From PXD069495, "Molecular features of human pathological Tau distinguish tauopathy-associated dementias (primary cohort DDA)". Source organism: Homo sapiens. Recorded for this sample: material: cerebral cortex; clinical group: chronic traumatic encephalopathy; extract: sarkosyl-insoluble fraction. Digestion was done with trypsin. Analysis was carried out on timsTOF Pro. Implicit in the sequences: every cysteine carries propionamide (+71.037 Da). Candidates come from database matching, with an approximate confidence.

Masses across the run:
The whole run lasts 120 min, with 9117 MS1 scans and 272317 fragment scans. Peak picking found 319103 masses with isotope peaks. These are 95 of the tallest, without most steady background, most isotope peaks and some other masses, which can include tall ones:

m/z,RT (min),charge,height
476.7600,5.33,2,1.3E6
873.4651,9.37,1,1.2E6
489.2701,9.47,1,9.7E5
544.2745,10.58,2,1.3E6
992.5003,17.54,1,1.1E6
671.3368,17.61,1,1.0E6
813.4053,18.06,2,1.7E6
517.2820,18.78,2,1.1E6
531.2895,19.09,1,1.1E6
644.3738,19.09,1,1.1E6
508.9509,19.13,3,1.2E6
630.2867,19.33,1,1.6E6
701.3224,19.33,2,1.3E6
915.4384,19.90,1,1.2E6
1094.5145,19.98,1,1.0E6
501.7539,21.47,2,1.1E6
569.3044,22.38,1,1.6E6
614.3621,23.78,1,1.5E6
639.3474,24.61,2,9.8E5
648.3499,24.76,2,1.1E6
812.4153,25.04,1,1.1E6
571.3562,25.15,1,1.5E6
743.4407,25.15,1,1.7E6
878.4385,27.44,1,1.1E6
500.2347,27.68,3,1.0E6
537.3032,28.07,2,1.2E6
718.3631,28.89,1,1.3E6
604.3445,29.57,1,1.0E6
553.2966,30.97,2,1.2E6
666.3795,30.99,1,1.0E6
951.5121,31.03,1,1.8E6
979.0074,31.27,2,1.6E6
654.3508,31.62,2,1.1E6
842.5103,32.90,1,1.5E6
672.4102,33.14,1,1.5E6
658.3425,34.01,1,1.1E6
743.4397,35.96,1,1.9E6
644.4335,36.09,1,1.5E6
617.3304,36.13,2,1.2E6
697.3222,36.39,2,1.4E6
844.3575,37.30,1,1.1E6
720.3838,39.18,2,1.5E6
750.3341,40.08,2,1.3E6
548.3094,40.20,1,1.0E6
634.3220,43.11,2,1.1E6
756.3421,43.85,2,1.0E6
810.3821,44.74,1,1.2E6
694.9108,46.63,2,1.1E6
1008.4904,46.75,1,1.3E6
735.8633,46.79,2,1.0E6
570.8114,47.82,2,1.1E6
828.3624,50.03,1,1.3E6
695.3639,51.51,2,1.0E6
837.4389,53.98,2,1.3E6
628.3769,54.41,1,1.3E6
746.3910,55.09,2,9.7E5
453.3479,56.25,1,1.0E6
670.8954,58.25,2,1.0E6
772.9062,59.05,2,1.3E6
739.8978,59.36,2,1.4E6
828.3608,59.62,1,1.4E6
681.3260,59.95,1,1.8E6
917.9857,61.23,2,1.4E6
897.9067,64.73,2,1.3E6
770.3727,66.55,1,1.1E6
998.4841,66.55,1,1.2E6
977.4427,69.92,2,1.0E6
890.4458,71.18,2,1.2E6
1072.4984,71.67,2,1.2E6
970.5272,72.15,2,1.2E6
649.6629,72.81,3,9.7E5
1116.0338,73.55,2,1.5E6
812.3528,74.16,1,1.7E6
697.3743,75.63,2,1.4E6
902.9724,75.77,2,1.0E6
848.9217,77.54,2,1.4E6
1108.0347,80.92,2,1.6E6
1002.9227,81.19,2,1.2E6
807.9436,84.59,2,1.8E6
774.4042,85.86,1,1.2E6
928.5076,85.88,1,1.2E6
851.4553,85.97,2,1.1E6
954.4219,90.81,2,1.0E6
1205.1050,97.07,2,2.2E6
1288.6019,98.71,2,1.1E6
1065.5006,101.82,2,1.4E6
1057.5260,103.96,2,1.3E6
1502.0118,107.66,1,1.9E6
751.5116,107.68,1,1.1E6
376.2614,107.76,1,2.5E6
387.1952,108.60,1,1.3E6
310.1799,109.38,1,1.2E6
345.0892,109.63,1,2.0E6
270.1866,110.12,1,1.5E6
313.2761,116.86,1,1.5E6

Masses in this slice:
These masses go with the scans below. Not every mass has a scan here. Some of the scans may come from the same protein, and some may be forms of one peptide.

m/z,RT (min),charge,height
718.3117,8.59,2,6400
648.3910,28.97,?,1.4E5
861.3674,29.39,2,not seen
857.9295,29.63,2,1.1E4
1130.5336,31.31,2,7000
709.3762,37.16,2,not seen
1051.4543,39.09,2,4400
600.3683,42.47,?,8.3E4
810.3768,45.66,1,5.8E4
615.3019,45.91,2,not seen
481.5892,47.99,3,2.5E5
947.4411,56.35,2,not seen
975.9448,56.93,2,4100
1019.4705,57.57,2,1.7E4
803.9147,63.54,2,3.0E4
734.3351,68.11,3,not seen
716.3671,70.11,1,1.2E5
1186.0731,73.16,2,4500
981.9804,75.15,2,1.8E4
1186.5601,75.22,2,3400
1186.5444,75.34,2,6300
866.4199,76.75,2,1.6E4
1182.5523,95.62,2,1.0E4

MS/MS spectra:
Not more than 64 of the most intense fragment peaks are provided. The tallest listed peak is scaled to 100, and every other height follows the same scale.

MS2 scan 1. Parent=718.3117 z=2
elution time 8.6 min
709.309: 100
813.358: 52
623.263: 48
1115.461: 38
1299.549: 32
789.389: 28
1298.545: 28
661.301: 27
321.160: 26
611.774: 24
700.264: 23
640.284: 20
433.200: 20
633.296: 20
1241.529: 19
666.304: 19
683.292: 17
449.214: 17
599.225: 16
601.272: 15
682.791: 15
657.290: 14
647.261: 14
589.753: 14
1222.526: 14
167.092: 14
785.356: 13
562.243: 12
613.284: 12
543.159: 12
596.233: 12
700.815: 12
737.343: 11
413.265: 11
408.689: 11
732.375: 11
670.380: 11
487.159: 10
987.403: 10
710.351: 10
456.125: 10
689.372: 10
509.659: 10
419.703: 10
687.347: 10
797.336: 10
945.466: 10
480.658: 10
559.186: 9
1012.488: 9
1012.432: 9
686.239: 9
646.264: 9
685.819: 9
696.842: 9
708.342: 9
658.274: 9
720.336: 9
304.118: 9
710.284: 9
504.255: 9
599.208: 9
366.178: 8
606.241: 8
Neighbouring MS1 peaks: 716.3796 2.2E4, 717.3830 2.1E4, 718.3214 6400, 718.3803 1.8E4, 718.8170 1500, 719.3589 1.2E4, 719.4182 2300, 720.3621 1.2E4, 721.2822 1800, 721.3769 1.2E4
Assignment: HGTECTLCQCK [0.99]
From: Protein kinase C-binding protein NELL2 (NELL2, Q99435)
Identified fragments:
321.160: y2
449.214: y3
623.263: y4
1241.529: y9
1298.545: y10
599.225: b5
700.264: b6
813.358: b7
987.403: b8
1115.461: b9
606.241: y4-NH3
167.092: a2
785.356: a7
709.309: precursor-H2O++
1299.549: y10 13C

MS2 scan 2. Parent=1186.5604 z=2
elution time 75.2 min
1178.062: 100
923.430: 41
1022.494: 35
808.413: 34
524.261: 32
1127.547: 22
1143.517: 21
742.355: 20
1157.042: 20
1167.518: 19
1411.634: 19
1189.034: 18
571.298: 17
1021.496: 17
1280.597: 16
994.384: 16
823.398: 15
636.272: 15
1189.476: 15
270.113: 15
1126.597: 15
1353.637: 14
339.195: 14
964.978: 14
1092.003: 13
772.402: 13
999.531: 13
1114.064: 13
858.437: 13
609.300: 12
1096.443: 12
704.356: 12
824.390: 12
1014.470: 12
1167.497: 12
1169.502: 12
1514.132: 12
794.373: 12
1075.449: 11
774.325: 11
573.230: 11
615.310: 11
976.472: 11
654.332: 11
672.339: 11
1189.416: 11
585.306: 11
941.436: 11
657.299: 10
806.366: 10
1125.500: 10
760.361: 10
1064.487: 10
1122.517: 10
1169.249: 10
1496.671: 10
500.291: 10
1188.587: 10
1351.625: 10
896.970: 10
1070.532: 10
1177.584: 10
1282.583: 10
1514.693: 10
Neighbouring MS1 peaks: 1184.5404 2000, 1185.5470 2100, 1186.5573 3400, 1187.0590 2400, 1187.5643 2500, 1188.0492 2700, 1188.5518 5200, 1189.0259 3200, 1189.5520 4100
Assignment: QVSAGQTSVYALDEN[+0.9840]GNLWYR [0.90]
From: Tectonin beta-propeller repeat-containing protein 1 (TECPR1, Q7Z6L1)
Identified fragments:
524.261: y3
808.413: y6
923.430: y7
1167.497: y9
1280.597: y10
1351.625: y11
1514.693: y12
1122.517: y20++
672.339: b7
858.437: b9
1021.496: b10
1496.671: y12-H2O
1064.487: y19-NH3++
654.332: b7-H2O
1188.587: b12-NH3
1178.062: precursor-NH3++

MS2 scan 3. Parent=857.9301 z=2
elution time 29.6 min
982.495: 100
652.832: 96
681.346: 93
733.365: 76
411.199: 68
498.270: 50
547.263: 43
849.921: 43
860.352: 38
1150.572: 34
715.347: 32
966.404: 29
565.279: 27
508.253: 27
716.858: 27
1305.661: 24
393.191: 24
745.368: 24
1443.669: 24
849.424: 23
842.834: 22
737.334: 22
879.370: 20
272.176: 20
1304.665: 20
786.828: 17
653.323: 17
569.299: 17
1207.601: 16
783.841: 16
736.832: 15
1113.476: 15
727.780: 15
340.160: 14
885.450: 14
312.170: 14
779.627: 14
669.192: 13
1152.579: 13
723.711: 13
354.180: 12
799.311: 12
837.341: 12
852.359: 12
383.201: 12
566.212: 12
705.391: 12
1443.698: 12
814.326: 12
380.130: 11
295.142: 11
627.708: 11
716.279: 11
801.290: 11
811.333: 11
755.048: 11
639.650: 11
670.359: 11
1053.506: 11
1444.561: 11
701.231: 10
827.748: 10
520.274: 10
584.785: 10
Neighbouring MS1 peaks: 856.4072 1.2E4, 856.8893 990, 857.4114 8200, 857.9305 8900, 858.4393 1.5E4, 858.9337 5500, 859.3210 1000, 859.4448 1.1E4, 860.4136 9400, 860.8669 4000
Assignment: GPAGAGPGPAPGTGTAPEPR [0.99]
From: Disks large-associated protein 3 (DLGAP3, O95886)
Identified fragments:
272.176: y2
498.270: y4
569.299: y5
670.359: y6
885.450: y9
982.495: y10
1150.572: y12
1207.601: y13
1304.665: y14
652.832: y14++
681.346: y15++
716.858: y16++
745.368: y17++
354.180: b5
411.199: b6
508.253: b7
565.279: b8
733.365: b10
1443.698: b18
383.201: y3-H2O
653.323: y6-NH3
393.191: b6-H2O
547.263: b8-H2O
715.347: b10-H2O
849.424: precursor-NH3++
849.921: precursor-NH3++ 13C
1305.661: y14 13C

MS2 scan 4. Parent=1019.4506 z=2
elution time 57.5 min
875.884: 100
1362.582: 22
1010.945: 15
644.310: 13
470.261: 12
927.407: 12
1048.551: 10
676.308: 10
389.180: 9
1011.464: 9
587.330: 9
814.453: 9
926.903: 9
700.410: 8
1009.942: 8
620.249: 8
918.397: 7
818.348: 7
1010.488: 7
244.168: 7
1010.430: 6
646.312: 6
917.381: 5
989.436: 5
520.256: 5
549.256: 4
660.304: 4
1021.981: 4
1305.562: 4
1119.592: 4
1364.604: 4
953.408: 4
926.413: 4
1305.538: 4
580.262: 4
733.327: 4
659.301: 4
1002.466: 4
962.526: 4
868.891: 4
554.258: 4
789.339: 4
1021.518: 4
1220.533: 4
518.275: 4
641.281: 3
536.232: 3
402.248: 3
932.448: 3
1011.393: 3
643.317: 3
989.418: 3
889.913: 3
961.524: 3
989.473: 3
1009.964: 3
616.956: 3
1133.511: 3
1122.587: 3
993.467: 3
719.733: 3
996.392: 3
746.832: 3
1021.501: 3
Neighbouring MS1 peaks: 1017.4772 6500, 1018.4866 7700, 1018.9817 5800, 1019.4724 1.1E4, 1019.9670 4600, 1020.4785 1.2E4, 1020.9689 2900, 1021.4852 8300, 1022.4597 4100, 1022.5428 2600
Assignment: WTPYQGCEALCCPEPK [0.99]
From: C4b-binding protein alpha chain (C4BPA, P04003)
Identified fragments:
244.168: y2
470.261: y4
644.310: y5
818.348: y6
1002.466: y8
1305.562: y10
1362.582: y11
875.884: y14++
926.413: y15++
676.308: b5
733.327: b6
1220.533: b10
1010.430: precursor-H2O++
1010.945: precursor-NH3++
389.180: internal-PYQ
620.249: internal-PYQGC

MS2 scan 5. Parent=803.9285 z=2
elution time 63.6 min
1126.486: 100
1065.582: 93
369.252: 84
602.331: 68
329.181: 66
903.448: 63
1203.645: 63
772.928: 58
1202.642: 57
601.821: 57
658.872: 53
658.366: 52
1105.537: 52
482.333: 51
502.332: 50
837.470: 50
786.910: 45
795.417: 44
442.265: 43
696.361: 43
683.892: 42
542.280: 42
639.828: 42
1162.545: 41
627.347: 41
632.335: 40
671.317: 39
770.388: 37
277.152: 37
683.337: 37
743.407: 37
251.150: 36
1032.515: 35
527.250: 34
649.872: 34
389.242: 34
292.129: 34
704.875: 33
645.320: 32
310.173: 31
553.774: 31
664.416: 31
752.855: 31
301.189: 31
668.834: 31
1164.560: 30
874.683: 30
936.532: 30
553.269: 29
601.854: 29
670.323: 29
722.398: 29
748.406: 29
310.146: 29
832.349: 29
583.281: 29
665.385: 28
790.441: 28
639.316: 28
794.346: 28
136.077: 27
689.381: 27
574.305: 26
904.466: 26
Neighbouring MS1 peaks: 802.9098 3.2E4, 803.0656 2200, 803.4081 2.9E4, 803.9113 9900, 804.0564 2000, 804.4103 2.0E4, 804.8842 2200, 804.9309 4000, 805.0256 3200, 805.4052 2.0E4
Assignment: YQLHEVTAYLLEK [0.99]
From: Vacuolar protein sorting-associated protein 8 homolog (VPS8, Q8N3P4)
Identified fragments:
389.242: y3
502.332: y4
665.385: y5
837.470: y7
936.532: y8
1065.582: y9
1202.642: y10
601.821: y10++
658.366: y11++
722.398: y12++
292.129: b2
542.280: b4
671.317: b5
770.388: b6
1105.537: b9
553.269: b9++
795.417: precursor-NH3++
136.077: imm Y
553.774: b9++ 13C
658.872: y11++ 13C
1203.645: y10 13C

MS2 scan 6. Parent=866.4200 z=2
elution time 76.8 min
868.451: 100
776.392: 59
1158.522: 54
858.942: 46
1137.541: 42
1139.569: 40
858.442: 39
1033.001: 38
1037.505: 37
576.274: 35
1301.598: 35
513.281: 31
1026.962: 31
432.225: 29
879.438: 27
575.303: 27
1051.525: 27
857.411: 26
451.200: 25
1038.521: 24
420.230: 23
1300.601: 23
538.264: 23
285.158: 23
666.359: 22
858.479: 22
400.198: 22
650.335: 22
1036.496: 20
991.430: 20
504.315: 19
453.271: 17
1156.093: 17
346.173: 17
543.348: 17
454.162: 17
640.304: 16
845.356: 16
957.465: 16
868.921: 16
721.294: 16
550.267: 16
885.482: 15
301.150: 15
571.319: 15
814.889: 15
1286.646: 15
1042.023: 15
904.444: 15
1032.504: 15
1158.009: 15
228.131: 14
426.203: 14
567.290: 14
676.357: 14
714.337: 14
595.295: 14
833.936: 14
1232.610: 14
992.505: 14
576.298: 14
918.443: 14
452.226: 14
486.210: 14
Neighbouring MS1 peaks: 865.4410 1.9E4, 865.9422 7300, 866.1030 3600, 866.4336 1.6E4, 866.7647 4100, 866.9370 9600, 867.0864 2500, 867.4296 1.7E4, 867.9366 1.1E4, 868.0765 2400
Assignment: NLGFYTDQAFGELEK [0.90]
From: Probable E3 ubiquitin-protein ligase HERC1 (HERC1, Q15751)
Identified fragments:
575.303: y5
1036.496: y9
1137.541: y10
1300.601: y11
228.131: b2
285.158: b3
432.225: b4
595.295: b5
776.392: y7-NH3
904.444: y8-NH3
452.226: y8-H2O++
567.290: a5
857.411: precursor-H2O++
1301.598: y11 13C

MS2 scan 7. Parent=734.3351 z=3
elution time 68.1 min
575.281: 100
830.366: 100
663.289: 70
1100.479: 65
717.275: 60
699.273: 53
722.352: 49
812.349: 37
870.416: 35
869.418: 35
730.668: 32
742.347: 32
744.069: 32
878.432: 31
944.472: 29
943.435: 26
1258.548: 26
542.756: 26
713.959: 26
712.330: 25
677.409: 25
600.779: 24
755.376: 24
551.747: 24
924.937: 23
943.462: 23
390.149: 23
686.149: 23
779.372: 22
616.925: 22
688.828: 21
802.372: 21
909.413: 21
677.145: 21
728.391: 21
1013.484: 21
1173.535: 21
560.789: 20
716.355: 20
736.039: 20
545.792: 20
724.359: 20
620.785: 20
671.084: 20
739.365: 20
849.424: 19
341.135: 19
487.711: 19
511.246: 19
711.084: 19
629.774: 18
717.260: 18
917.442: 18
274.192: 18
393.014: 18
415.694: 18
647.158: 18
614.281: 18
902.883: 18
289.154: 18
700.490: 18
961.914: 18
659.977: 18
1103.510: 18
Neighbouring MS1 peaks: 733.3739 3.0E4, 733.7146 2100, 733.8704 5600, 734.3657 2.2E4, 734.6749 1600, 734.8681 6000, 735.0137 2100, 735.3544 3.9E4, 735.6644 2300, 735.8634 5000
Assignment: SHSGSSSSLLSAGCFFGDEVR [0.90]
From: Tectonin beta-propeller repeat-containing protein 1 (TECPR1, Q7Z6L1)
Identified fragments:
274.192: y2
575.281: y5
722.352: y6
869.418: y7
1100.479: y9
1258.548: y11
629.774: y11++
717.275: b8
830.366: b9
415.694: b9++
943.435: b10
620.785: y11-H2O++
699.273: b8-H2O
812.349: b9-H2O
802.372: a9
870.416: y7 13C

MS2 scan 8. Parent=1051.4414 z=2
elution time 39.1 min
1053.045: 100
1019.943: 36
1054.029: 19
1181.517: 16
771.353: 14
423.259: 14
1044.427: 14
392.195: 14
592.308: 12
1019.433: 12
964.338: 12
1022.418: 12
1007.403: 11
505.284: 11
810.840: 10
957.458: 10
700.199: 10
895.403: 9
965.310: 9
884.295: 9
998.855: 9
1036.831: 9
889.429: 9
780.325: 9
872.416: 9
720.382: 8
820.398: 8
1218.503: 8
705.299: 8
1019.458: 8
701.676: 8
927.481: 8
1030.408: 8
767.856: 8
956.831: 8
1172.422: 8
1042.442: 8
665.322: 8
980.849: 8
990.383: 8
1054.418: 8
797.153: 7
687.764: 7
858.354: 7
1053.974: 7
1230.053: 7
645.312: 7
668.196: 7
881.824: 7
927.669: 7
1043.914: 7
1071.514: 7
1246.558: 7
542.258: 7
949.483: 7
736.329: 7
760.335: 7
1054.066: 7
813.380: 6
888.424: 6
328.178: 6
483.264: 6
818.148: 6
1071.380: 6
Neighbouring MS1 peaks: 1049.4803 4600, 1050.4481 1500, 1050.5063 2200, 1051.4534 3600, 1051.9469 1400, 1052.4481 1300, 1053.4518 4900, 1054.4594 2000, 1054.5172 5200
Assignment: [+42.0106]-M[+15.9949]ENEPDHENVEQSLCAK [0.90]
From: Vacuolar protein sorting-associated protein 8 homolog (VPS8, Q8N3P4)
Identified fragments:
392.195: y3
505.284: y4
592.308: y5
720.382: y6
1042.442: precursor-H2O++

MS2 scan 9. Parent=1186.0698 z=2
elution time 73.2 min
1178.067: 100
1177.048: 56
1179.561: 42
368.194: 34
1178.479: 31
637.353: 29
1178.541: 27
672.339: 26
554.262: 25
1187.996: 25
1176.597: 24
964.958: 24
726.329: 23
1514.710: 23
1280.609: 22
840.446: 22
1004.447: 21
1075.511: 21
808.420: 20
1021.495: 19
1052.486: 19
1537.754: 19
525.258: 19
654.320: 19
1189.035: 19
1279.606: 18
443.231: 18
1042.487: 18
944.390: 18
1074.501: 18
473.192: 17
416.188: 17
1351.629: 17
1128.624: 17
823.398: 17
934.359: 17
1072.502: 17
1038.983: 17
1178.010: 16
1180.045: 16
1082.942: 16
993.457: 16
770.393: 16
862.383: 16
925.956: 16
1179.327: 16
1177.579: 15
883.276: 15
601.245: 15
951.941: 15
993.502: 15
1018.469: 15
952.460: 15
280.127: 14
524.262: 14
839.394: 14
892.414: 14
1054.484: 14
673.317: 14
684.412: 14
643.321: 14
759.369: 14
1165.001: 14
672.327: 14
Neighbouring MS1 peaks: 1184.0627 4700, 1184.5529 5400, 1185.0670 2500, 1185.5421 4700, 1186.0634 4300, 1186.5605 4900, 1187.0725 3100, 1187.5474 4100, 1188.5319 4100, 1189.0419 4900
Against scan 2, the neutral mass is about 0.98 Da lighter. Recurring here: scan 2's b7, b10, y3 and y6. Shifted by that mass: scan 2's y10 to 1279.606.
Assignment: QVSAGQTSVYALDENGNLWYR [0.99]
From: Tectonin beta-propeller repeat-containing protein 1 (TECPR1, Q7Z6L1)
Identified fragments:
524.262: y3
637.353: y4
808.420: y6
1279.606: y10
964.958: y16++
993.457: y17++
1072.502: y19++
443.231: b5
672.327: b7
759.369: b8
1021.495: b10
892.414: y15-NH3++
368.194: b4-H2O
554.262: b6-NH3
654.320: b7-H2O
1074.501: b11-H2O
1075.511: b11-NH3
993.502: a10
1177.048: precursor-H2O++
1177.579: precursor-NH3++
1280.609: y10 13C

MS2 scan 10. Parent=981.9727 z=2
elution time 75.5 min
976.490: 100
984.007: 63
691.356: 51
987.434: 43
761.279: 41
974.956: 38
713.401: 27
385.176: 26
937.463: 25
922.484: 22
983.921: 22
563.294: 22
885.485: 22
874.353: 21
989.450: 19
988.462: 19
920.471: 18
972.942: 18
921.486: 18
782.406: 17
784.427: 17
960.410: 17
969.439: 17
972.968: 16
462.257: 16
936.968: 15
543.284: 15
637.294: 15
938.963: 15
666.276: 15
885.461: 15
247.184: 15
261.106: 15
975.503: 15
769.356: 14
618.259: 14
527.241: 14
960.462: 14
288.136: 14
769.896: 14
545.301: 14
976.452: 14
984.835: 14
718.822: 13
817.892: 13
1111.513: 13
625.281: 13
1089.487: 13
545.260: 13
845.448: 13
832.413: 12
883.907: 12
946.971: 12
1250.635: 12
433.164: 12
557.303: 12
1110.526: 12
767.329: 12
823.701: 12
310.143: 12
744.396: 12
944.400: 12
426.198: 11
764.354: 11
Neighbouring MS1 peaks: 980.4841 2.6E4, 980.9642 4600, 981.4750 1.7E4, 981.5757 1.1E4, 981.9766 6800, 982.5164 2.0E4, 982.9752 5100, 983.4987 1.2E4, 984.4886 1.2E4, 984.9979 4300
Assignment: SPAESCDLLGDIQTCIR [0.90]
From: Myb-binding protein 1A (MYBBP1A, Q9BQG0)
Identified fragments:
462.257: y3
563.294: y4
691.356: y5
976.490: y8
385.176: b4
761.279: b7
874.353: b8
987.434: b9
969.439: b9-H2O
972.968: precursor-H2O++

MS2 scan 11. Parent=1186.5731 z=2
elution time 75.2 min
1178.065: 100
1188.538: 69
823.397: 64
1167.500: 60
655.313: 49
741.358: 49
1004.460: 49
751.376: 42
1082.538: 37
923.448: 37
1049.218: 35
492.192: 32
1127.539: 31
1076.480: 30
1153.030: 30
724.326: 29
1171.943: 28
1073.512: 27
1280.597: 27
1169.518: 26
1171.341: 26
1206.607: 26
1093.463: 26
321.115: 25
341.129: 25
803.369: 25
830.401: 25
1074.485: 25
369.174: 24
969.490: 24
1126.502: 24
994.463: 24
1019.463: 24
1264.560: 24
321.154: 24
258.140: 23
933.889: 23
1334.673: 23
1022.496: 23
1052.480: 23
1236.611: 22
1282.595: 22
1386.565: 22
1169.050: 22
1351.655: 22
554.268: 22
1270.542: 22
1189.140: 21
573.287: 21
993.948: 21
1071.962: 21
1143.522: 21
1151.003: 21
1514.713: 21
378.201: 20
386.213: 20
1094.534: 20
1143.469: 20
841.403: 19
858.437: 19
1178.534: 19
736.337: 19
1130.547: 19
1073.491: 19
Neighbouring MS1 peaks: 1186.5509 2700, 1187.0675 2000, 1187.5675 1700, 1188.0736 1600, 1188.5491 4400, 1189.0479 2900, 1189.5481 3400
Assignment: QVSAGQTSVYALDEN[+0.9840]GNLWYR [0.40]; or QVSAGQTSVYALDENGN[+0.9840]LWYR [0.15]
From: Tectonin beta-propeller repeat-containing protein 1 (TECPR1, Q7Z6L1), if the peptide is right
Identified fragments (first sequence):
751.376: y5
923.448: y7
1052.480: y8
1167.500: y9
1280.597: y10
1514.713: y12
993.948: y17++
858.437: b9
321.154: y2-NH3
369.174: b4-NH3
554.268: b6-NH3
655.313: b7-NH3
741.358: b8-H2O
841.403: b9-NH3
1004.460: b10-NH3
1178.065: precursor-NH3++

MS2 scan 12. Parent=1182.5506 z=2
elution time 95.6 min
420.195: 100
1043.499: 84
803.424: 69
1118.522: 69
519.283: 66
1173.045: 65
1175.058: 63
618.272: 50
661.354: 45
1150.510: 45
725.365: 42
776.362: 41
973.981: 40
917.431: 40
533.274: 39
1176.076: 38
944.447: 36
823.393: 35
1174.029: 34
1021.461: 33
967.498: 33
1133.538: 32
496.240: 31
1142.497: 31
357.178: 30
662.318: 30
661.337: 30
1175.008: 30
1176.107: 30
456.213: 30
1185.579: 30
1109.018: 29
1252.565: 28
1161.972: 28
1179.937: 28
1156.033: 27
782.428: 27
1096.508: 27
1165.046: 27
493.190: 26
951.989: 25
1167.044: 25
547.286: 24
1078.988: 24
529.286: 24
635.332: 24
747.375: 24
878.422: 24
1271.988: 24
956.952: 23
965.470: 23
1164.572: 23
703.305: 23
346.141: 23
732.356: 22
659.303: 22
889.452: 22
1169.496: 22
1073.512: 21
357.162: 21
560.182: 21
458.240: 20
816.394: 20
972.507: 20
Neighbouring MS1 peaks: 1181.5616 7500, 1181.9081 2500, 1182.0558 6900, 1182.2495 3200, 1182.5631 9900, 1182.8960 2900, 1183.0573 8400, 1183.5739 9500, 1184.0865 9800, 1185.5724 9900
Assignment: DYPLELFM[+15.9949]AQCYGNISDLGK [0.90]
From: 2-oxoisovalerate dehydrogenase subunit alpha, mitochondrial (BCKDHA, P12694)
Identified fragments:
519.283: y5
803.424: y8
1043.499: y18++
618.272: b5
878.422: b7
1096.508: b9
1174.029: precursor-NH3++

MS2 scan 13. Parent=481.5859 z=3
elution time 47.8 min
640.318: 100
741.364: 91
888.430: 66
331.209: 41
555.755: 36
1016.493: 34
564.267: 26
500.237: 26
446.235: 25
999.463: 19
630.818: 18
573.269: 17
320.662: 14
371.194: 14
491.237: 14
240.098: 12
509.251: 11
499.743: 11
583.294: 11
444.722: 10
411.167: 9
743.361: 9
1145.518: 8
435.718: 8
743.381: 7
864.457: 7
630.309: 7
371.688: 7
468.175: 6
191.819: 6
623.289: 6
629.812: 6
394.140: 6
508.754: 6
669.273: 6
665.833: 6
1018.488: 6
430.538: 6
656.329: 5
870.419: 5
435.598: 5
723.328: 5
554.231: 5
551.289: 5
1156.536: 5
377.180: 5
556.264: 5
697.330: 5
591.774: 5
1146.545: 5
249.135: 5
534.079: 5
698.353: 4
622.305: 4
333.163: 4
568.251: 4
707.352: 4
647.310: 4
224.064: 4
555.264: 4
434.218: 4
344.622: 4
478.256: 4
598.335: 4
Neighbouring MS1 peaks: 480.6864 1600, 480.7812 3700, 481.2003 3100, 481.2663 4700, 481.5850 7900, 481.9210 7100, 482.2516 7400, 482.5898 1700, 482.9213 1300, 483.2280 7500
Assignment: LALEQFTGHDGVR [0.99]
From: Tectonin beta-propeller repeat-containing protein 1 (TECPR1, Q7Z6L1)
Identified fragments:
331.209: y3
446.235: y4
583.294: y5
640.318: y6
320.662: y6++
741.364: y7
888.430: y8
444.722: y8++
1016.493: y9
508.754: y9++
573.269: y10++
629.812: y11++
622.305: y6-H2O
623.289: y6-NH3
870.419: y8-H2O
435.718: y8-H2O++
999.463: y9-NH3
499.743: y9-H2O++
500.237: y9-NH3++
564.267: y10-H2O++
656.329: y12-H2O++
371.194: internal-LEQ
377.180: internal-QFT
630.309: y11++ 13C

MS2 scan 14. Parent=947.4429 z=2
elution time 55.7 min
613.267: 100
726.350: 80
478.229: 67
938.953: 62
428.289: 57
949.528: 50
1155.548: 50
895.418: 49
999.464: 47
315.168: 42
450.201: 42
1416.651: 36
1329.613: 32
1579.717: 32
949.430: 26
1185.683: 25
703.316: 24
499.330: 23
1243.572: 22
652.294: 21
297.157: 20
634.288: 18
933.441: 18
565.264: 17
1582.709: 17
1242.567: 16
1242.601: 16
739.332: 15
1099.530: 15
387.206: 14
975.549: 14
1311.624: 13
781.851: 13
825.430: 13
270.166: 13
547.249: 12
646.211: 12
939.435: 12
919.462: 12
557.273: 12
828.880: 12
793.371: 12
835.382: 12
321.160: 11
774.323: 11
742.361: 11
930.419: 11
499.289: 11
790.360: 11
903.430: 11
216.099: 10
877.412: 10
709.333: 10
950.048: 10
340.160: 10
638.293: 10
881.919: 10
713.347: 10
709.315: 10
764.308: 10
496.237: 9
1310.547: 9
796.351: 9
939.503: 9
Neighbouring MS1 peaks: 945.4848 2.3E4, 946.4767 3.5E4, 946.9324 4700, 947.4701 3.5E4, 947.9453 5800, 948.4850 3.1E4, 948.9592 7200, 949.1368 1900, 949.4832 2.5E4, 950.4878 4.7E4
Assignment: NTVYSSSGVCVLYECK [0.99]
From: Protein kinase C-binding protein NELL2 (NELL2, Q99435)
Identified fragments:
321.160: y2
450.201: y3
613.267: y4
726.350: y5
825.430: y6
999.464: y7
1155.548: y9
1242.601: y10
1329.613: y11
1416.651: y12
1579.717: y13
790.360: y13++
216.099: b2
315.168: b3
478.229: b4
565.264: b5
652.294: b6
739.332: b7
796.351: b8
895.418: b9
709.315: y5-NH3
1311.624: y11-H2O
781.851: y13-NH3++
881.919: y15-NH3++
297.157: b3-H2O
547.249: b5-H2O
634.288: b6-H2O
877.412: b9-H2O
387.206: internal-CVL

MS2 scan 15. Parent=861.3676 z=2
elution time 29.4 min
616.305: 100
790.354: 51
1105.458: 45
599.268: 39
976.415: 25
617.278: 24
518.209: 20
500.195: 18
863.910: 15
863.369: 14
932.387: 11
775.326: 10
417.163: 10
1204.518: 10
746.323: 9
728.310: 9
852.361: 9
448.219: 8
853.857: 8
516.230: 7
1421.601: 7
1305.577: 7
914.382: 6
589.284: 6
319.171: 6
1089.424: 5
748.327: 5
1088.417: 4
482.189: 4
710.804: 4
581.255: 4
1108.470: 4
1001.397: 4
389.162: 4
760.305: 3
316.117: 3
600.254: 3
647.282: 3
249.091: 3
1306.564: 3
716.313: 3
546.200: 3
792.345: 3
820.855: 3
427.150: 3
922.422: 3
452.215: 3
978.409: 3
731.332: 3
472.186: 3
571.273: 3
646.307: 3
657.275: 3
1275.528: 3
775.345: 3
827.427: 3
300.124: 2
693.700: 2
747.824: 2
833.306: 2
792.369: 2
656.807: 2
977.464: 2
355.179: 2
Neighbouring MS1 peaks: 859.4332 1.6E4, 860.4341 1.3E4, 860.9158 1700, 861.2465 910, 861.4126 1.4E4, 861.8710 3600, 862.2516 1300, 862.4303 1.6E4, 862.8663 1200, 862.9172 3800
Assignment: TAEDTVEDACPAEGSR [0.99]
From: Tectonin beta-propeller repeat-containing protein 1 (TECPR1, Q7Z6L1)
Identified fragments:
319.171: y3
448.219: y4
616.305: y6
790.354: y7
976.415: y9
1105.458: y10
1204.518: y11
1305.577: y12
710.804: y13++
775.326: y14++
417.163: b4
518.209: b5
617.278: b6
746.323: b7
932.387: b9
500.195: b5-H2O
599.268: b6-H2O
728.310: b7-H2O
914.382: b9-H2O
1088.417: b10-H2O
589.284: a6
852.361: precursor-H2O++
316.117: internal-AED
472.186: internal-CPAE
1089.424: b10-H2O 13C

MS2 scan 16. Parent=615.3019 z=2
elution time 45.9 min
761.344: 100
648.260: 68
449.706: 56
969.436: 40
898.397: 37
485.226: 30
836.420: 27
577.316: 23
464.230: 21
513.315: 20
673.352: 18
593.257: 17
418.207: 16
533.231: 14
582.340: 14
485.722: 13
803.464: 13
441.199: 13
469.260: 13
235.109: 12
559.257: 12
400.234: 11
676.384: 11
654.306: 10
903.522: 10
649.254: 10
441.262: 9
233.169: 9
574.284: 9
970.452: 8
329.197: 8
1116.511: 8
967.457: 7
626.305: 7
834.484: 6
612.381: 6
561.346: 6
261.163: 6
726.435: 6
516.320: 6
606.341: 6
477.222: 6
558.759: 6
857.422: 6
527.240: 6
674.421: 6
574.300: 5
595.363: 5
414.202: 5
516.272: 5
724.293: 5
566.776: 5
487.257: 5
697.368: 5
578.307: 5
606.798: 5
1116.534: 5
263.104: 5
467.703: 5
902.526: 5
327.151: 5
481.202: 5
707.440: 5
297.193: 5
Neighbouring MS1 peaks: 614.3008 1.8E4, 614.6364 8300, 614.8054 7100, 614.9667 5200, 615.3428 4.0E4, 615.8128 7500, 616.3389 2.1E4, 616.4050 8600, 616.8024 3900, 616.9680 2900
Assignment: LFAHLDDNER [0.99]
From: cAMP-dependent protein kinase type I-beta regulatory subunit (PRKAR1B, P31321)
Identified fragments:
418.207: y3
533.231: y4
648.260: y5
761.344: y6
898.397: y7
449.706: y7++
969.436: y8
485.226: y8++
1116.511: y9
558.759: y9++
261.163: b2
469.260: b4
582.340: b5
697.368: b6
441.199: y7-NH3++
233.169: a2
441.262: a4

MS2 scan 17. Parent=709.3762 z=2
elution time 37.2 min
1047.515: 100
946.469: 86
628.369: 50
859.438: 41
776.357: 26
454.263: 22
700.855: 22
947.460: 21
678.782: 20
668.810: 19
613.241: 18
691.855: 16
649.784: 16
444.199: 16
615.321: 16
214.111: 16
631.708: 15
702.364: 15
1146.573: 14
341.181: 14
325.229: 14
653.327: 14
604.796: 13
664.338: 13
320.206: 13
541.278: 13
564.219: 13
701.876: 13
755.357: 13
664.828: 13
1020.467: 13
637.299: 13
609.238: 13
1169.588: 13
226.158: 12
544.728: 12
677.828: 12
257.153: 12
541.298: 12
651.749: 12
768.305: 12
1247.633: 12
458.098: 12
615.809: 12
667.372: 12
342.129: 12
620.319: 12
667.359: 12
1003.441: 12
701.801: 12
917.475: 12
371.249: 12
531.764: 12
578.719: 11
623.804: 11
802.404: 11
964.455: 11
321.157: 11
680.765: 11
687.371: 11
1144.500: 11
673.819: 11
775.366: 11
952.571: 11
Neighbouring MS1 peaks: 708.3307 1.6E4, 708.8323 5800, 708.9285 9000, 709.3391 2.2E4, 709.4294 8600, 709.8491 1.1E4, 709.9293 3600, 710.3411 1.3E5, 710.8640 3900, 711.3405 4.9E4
Assignment: IGTVTSGCPSPSLK [0.99]
From: Aminomethyltransferase, mitochondrial (AMT, P48728)
Identified fragments:
628.369: y6
802.404: y7
859.438: y8
946.469: y9
1047.515: y10
1146.573: y11
1247.633: y12
615.321: y12-H2O++
615.809: y12-NH3++
454.263: b5-H2O
541.298: b6-H2O
700.855: precursor-NH3++

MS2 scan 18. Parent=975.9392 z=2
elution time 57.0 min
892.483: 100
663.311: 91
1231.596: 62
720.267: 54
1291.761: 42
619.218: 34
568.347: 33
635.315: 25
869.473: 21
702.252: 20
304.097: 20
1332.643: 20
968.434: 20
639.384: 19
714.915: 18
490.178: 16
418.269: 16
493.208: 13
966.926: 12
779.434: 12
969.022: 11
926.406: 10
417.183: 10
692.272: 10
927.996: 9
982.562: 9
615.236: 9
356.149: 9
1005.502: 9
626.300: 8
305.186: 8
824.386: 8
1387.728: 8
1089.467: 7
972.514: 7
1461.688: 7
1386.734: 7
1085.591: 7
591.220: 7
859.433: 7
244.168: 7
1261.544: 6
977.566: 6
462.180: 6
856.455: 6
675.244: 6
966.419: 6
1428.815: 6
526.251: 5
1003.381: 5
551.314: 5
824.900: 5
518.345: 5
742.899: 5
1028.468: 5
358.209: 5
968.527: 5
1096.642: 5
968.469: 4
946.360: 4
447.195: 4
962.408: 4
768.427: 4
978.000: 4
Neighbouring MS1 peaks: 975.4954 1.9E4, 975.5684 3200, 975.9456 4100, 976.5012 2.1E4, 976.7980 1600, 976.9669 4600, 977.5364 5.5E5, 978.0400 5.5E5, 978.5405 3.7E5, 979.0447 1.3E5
Assignment: CEWETPEGCEQVLTGK [0.99]
From: C4b-binding protein alpha chain (C4BPA, P04003)
Identified fragments:
305.186: y3
418.269: y4
1005.502: y9
1231.596: y11
1332.643: y12
1461.688: y13
824.386: y14++
304.097: b2
490.178: b3
619.218: b4
720.267: b5
946.360: b7
1003.381: b8
702.252: b5-H2O
462.180: a3
591.220: a4
692.272: a5
966.926: precursor-H2O++
Likely interfering peptide: LGEM[+15.9949]IETAYGENFACSK (2+, m/z 975.43): y5 626.300, y8 926.406, y9 1089.467, y11 1261.544

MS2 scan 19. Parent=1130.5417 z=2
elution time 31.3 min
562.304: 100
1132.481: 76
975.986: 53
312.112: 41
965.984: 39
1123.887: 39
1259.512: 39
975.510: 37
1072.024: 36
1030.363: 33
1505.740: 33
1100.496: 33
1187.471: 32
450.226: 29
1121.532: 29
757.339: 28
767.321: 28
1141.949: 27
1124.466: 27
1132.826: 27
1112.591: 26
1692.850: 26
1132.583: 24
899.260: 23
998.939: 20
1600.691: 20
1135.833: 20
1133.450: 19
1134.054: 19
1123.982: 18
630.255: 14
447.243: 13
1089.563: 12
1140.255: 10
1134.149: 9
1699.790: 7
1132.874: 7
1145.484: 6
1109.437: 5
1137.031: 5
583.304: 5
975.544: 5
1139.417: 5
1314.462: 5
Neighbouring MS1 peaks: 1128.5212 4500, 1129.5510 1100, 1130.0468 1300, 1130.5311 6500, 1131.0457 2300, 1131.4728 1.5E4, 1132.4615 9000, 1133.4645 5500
Assignment: CHPGYKPTTDEPTTVICQK [0.60]
From: C4b-binding protein alpha chain (C4BPA, P04003), if the peptide is right
Identified fragments:
562.304: y4
1089.563: y9
312.112: b2
757.339: b6
965.984: y17-H2O++
1121.532: precursor-H2O++

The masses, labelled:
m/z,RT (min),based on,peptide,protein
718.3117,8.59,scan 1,HGTECTLCQCK,NELL2
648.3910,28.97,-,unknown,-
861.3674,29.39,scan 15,TAEDTVEDACPAEGSR,TECPR1
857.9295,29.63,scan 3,GPAGAGPGPAPGTGTAPEPR,DLGAP3
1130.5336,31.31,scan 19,CHPGYKPTTDEPTTVICQK (uncertain),"C4BPA, if the peptide is right"
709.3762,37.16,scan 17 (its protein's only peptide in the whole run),IGTVTSGCPSPSLK,AMT (rests on one peptide)
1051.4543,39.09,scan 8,[+42.0106]-M[+15.9949]ENEPDHENVEQSLCAK,VPS8
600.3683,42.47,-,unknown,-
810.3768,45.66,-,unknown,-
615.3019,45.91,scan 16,LFAHLDDNER,PRKAR1B
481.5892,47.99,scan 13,LALEQFTGHDGVR,TECPR1
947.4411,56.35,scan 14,NTVYSSSGVCVLYECK,NELL2
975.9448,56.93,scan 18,CEWETPEGCEQVLTGK,C4BPA
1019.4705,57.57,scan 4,WTPYQGCEALCCPEPK,C4BPA
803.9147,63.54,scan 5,YQLHEVTAYLLEK,VPS8
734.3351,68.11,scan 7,SHSGSSSSLLSAGCFFGDEVR,TECPR1
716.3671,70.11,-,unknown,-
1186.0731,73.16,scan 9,QVSAGQTSVYALDENGNLWYR,TECPR1
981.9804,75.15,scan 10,SPAESCDLLGDIQTCIR,MYBBP1A
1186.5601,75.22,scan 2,QVSAGQTSVYALDEN[+0.9840]GNLWYR,TECPR1
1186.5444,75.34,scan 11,QVSAGQTSVYALDEN[+0.9840]GNLWYR (only a guess),"TECPR1, if the peptide is right"
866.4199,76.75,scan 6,NLGFYTDQAFGELEK,HERC1
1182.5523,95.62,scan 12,DYPLELFM[+15.9949]AQCYGNISDLGK,BCKDHA

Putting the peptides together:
- Scans 1 and 14: 2 peptides of Protein kinase C-binding protein NELL2 (NELL2, Q99435). These scans cover residues 347-362 and 790-800 of its 816 residues.
- Scans 2, 7, 9, 13 and 15: 4 peptides of Tectonin beta-propeller repeat-containing protein 1 (TECPR1, Q7Z6L1). These scans cover residues 384-404, 453-468, 631-643 and 1038-1058 of its 1165 residues. Scan 11 may belong here too.
- Scans 4 and 18: 2 peptides of C4b-binding protein alpha chain (C4BPA, P04003). These scans cover residues 354-369 and 538-553 of its 597 residues. Scan 19 may belong here too.
- Scans 5 and 8: 2 peptides of Vacuolar protein sorting-associated protein 8 homolog (VPS8, Q8N3P4). These scans cover residues 1-17 and 1066-1078 of its 1428 residues.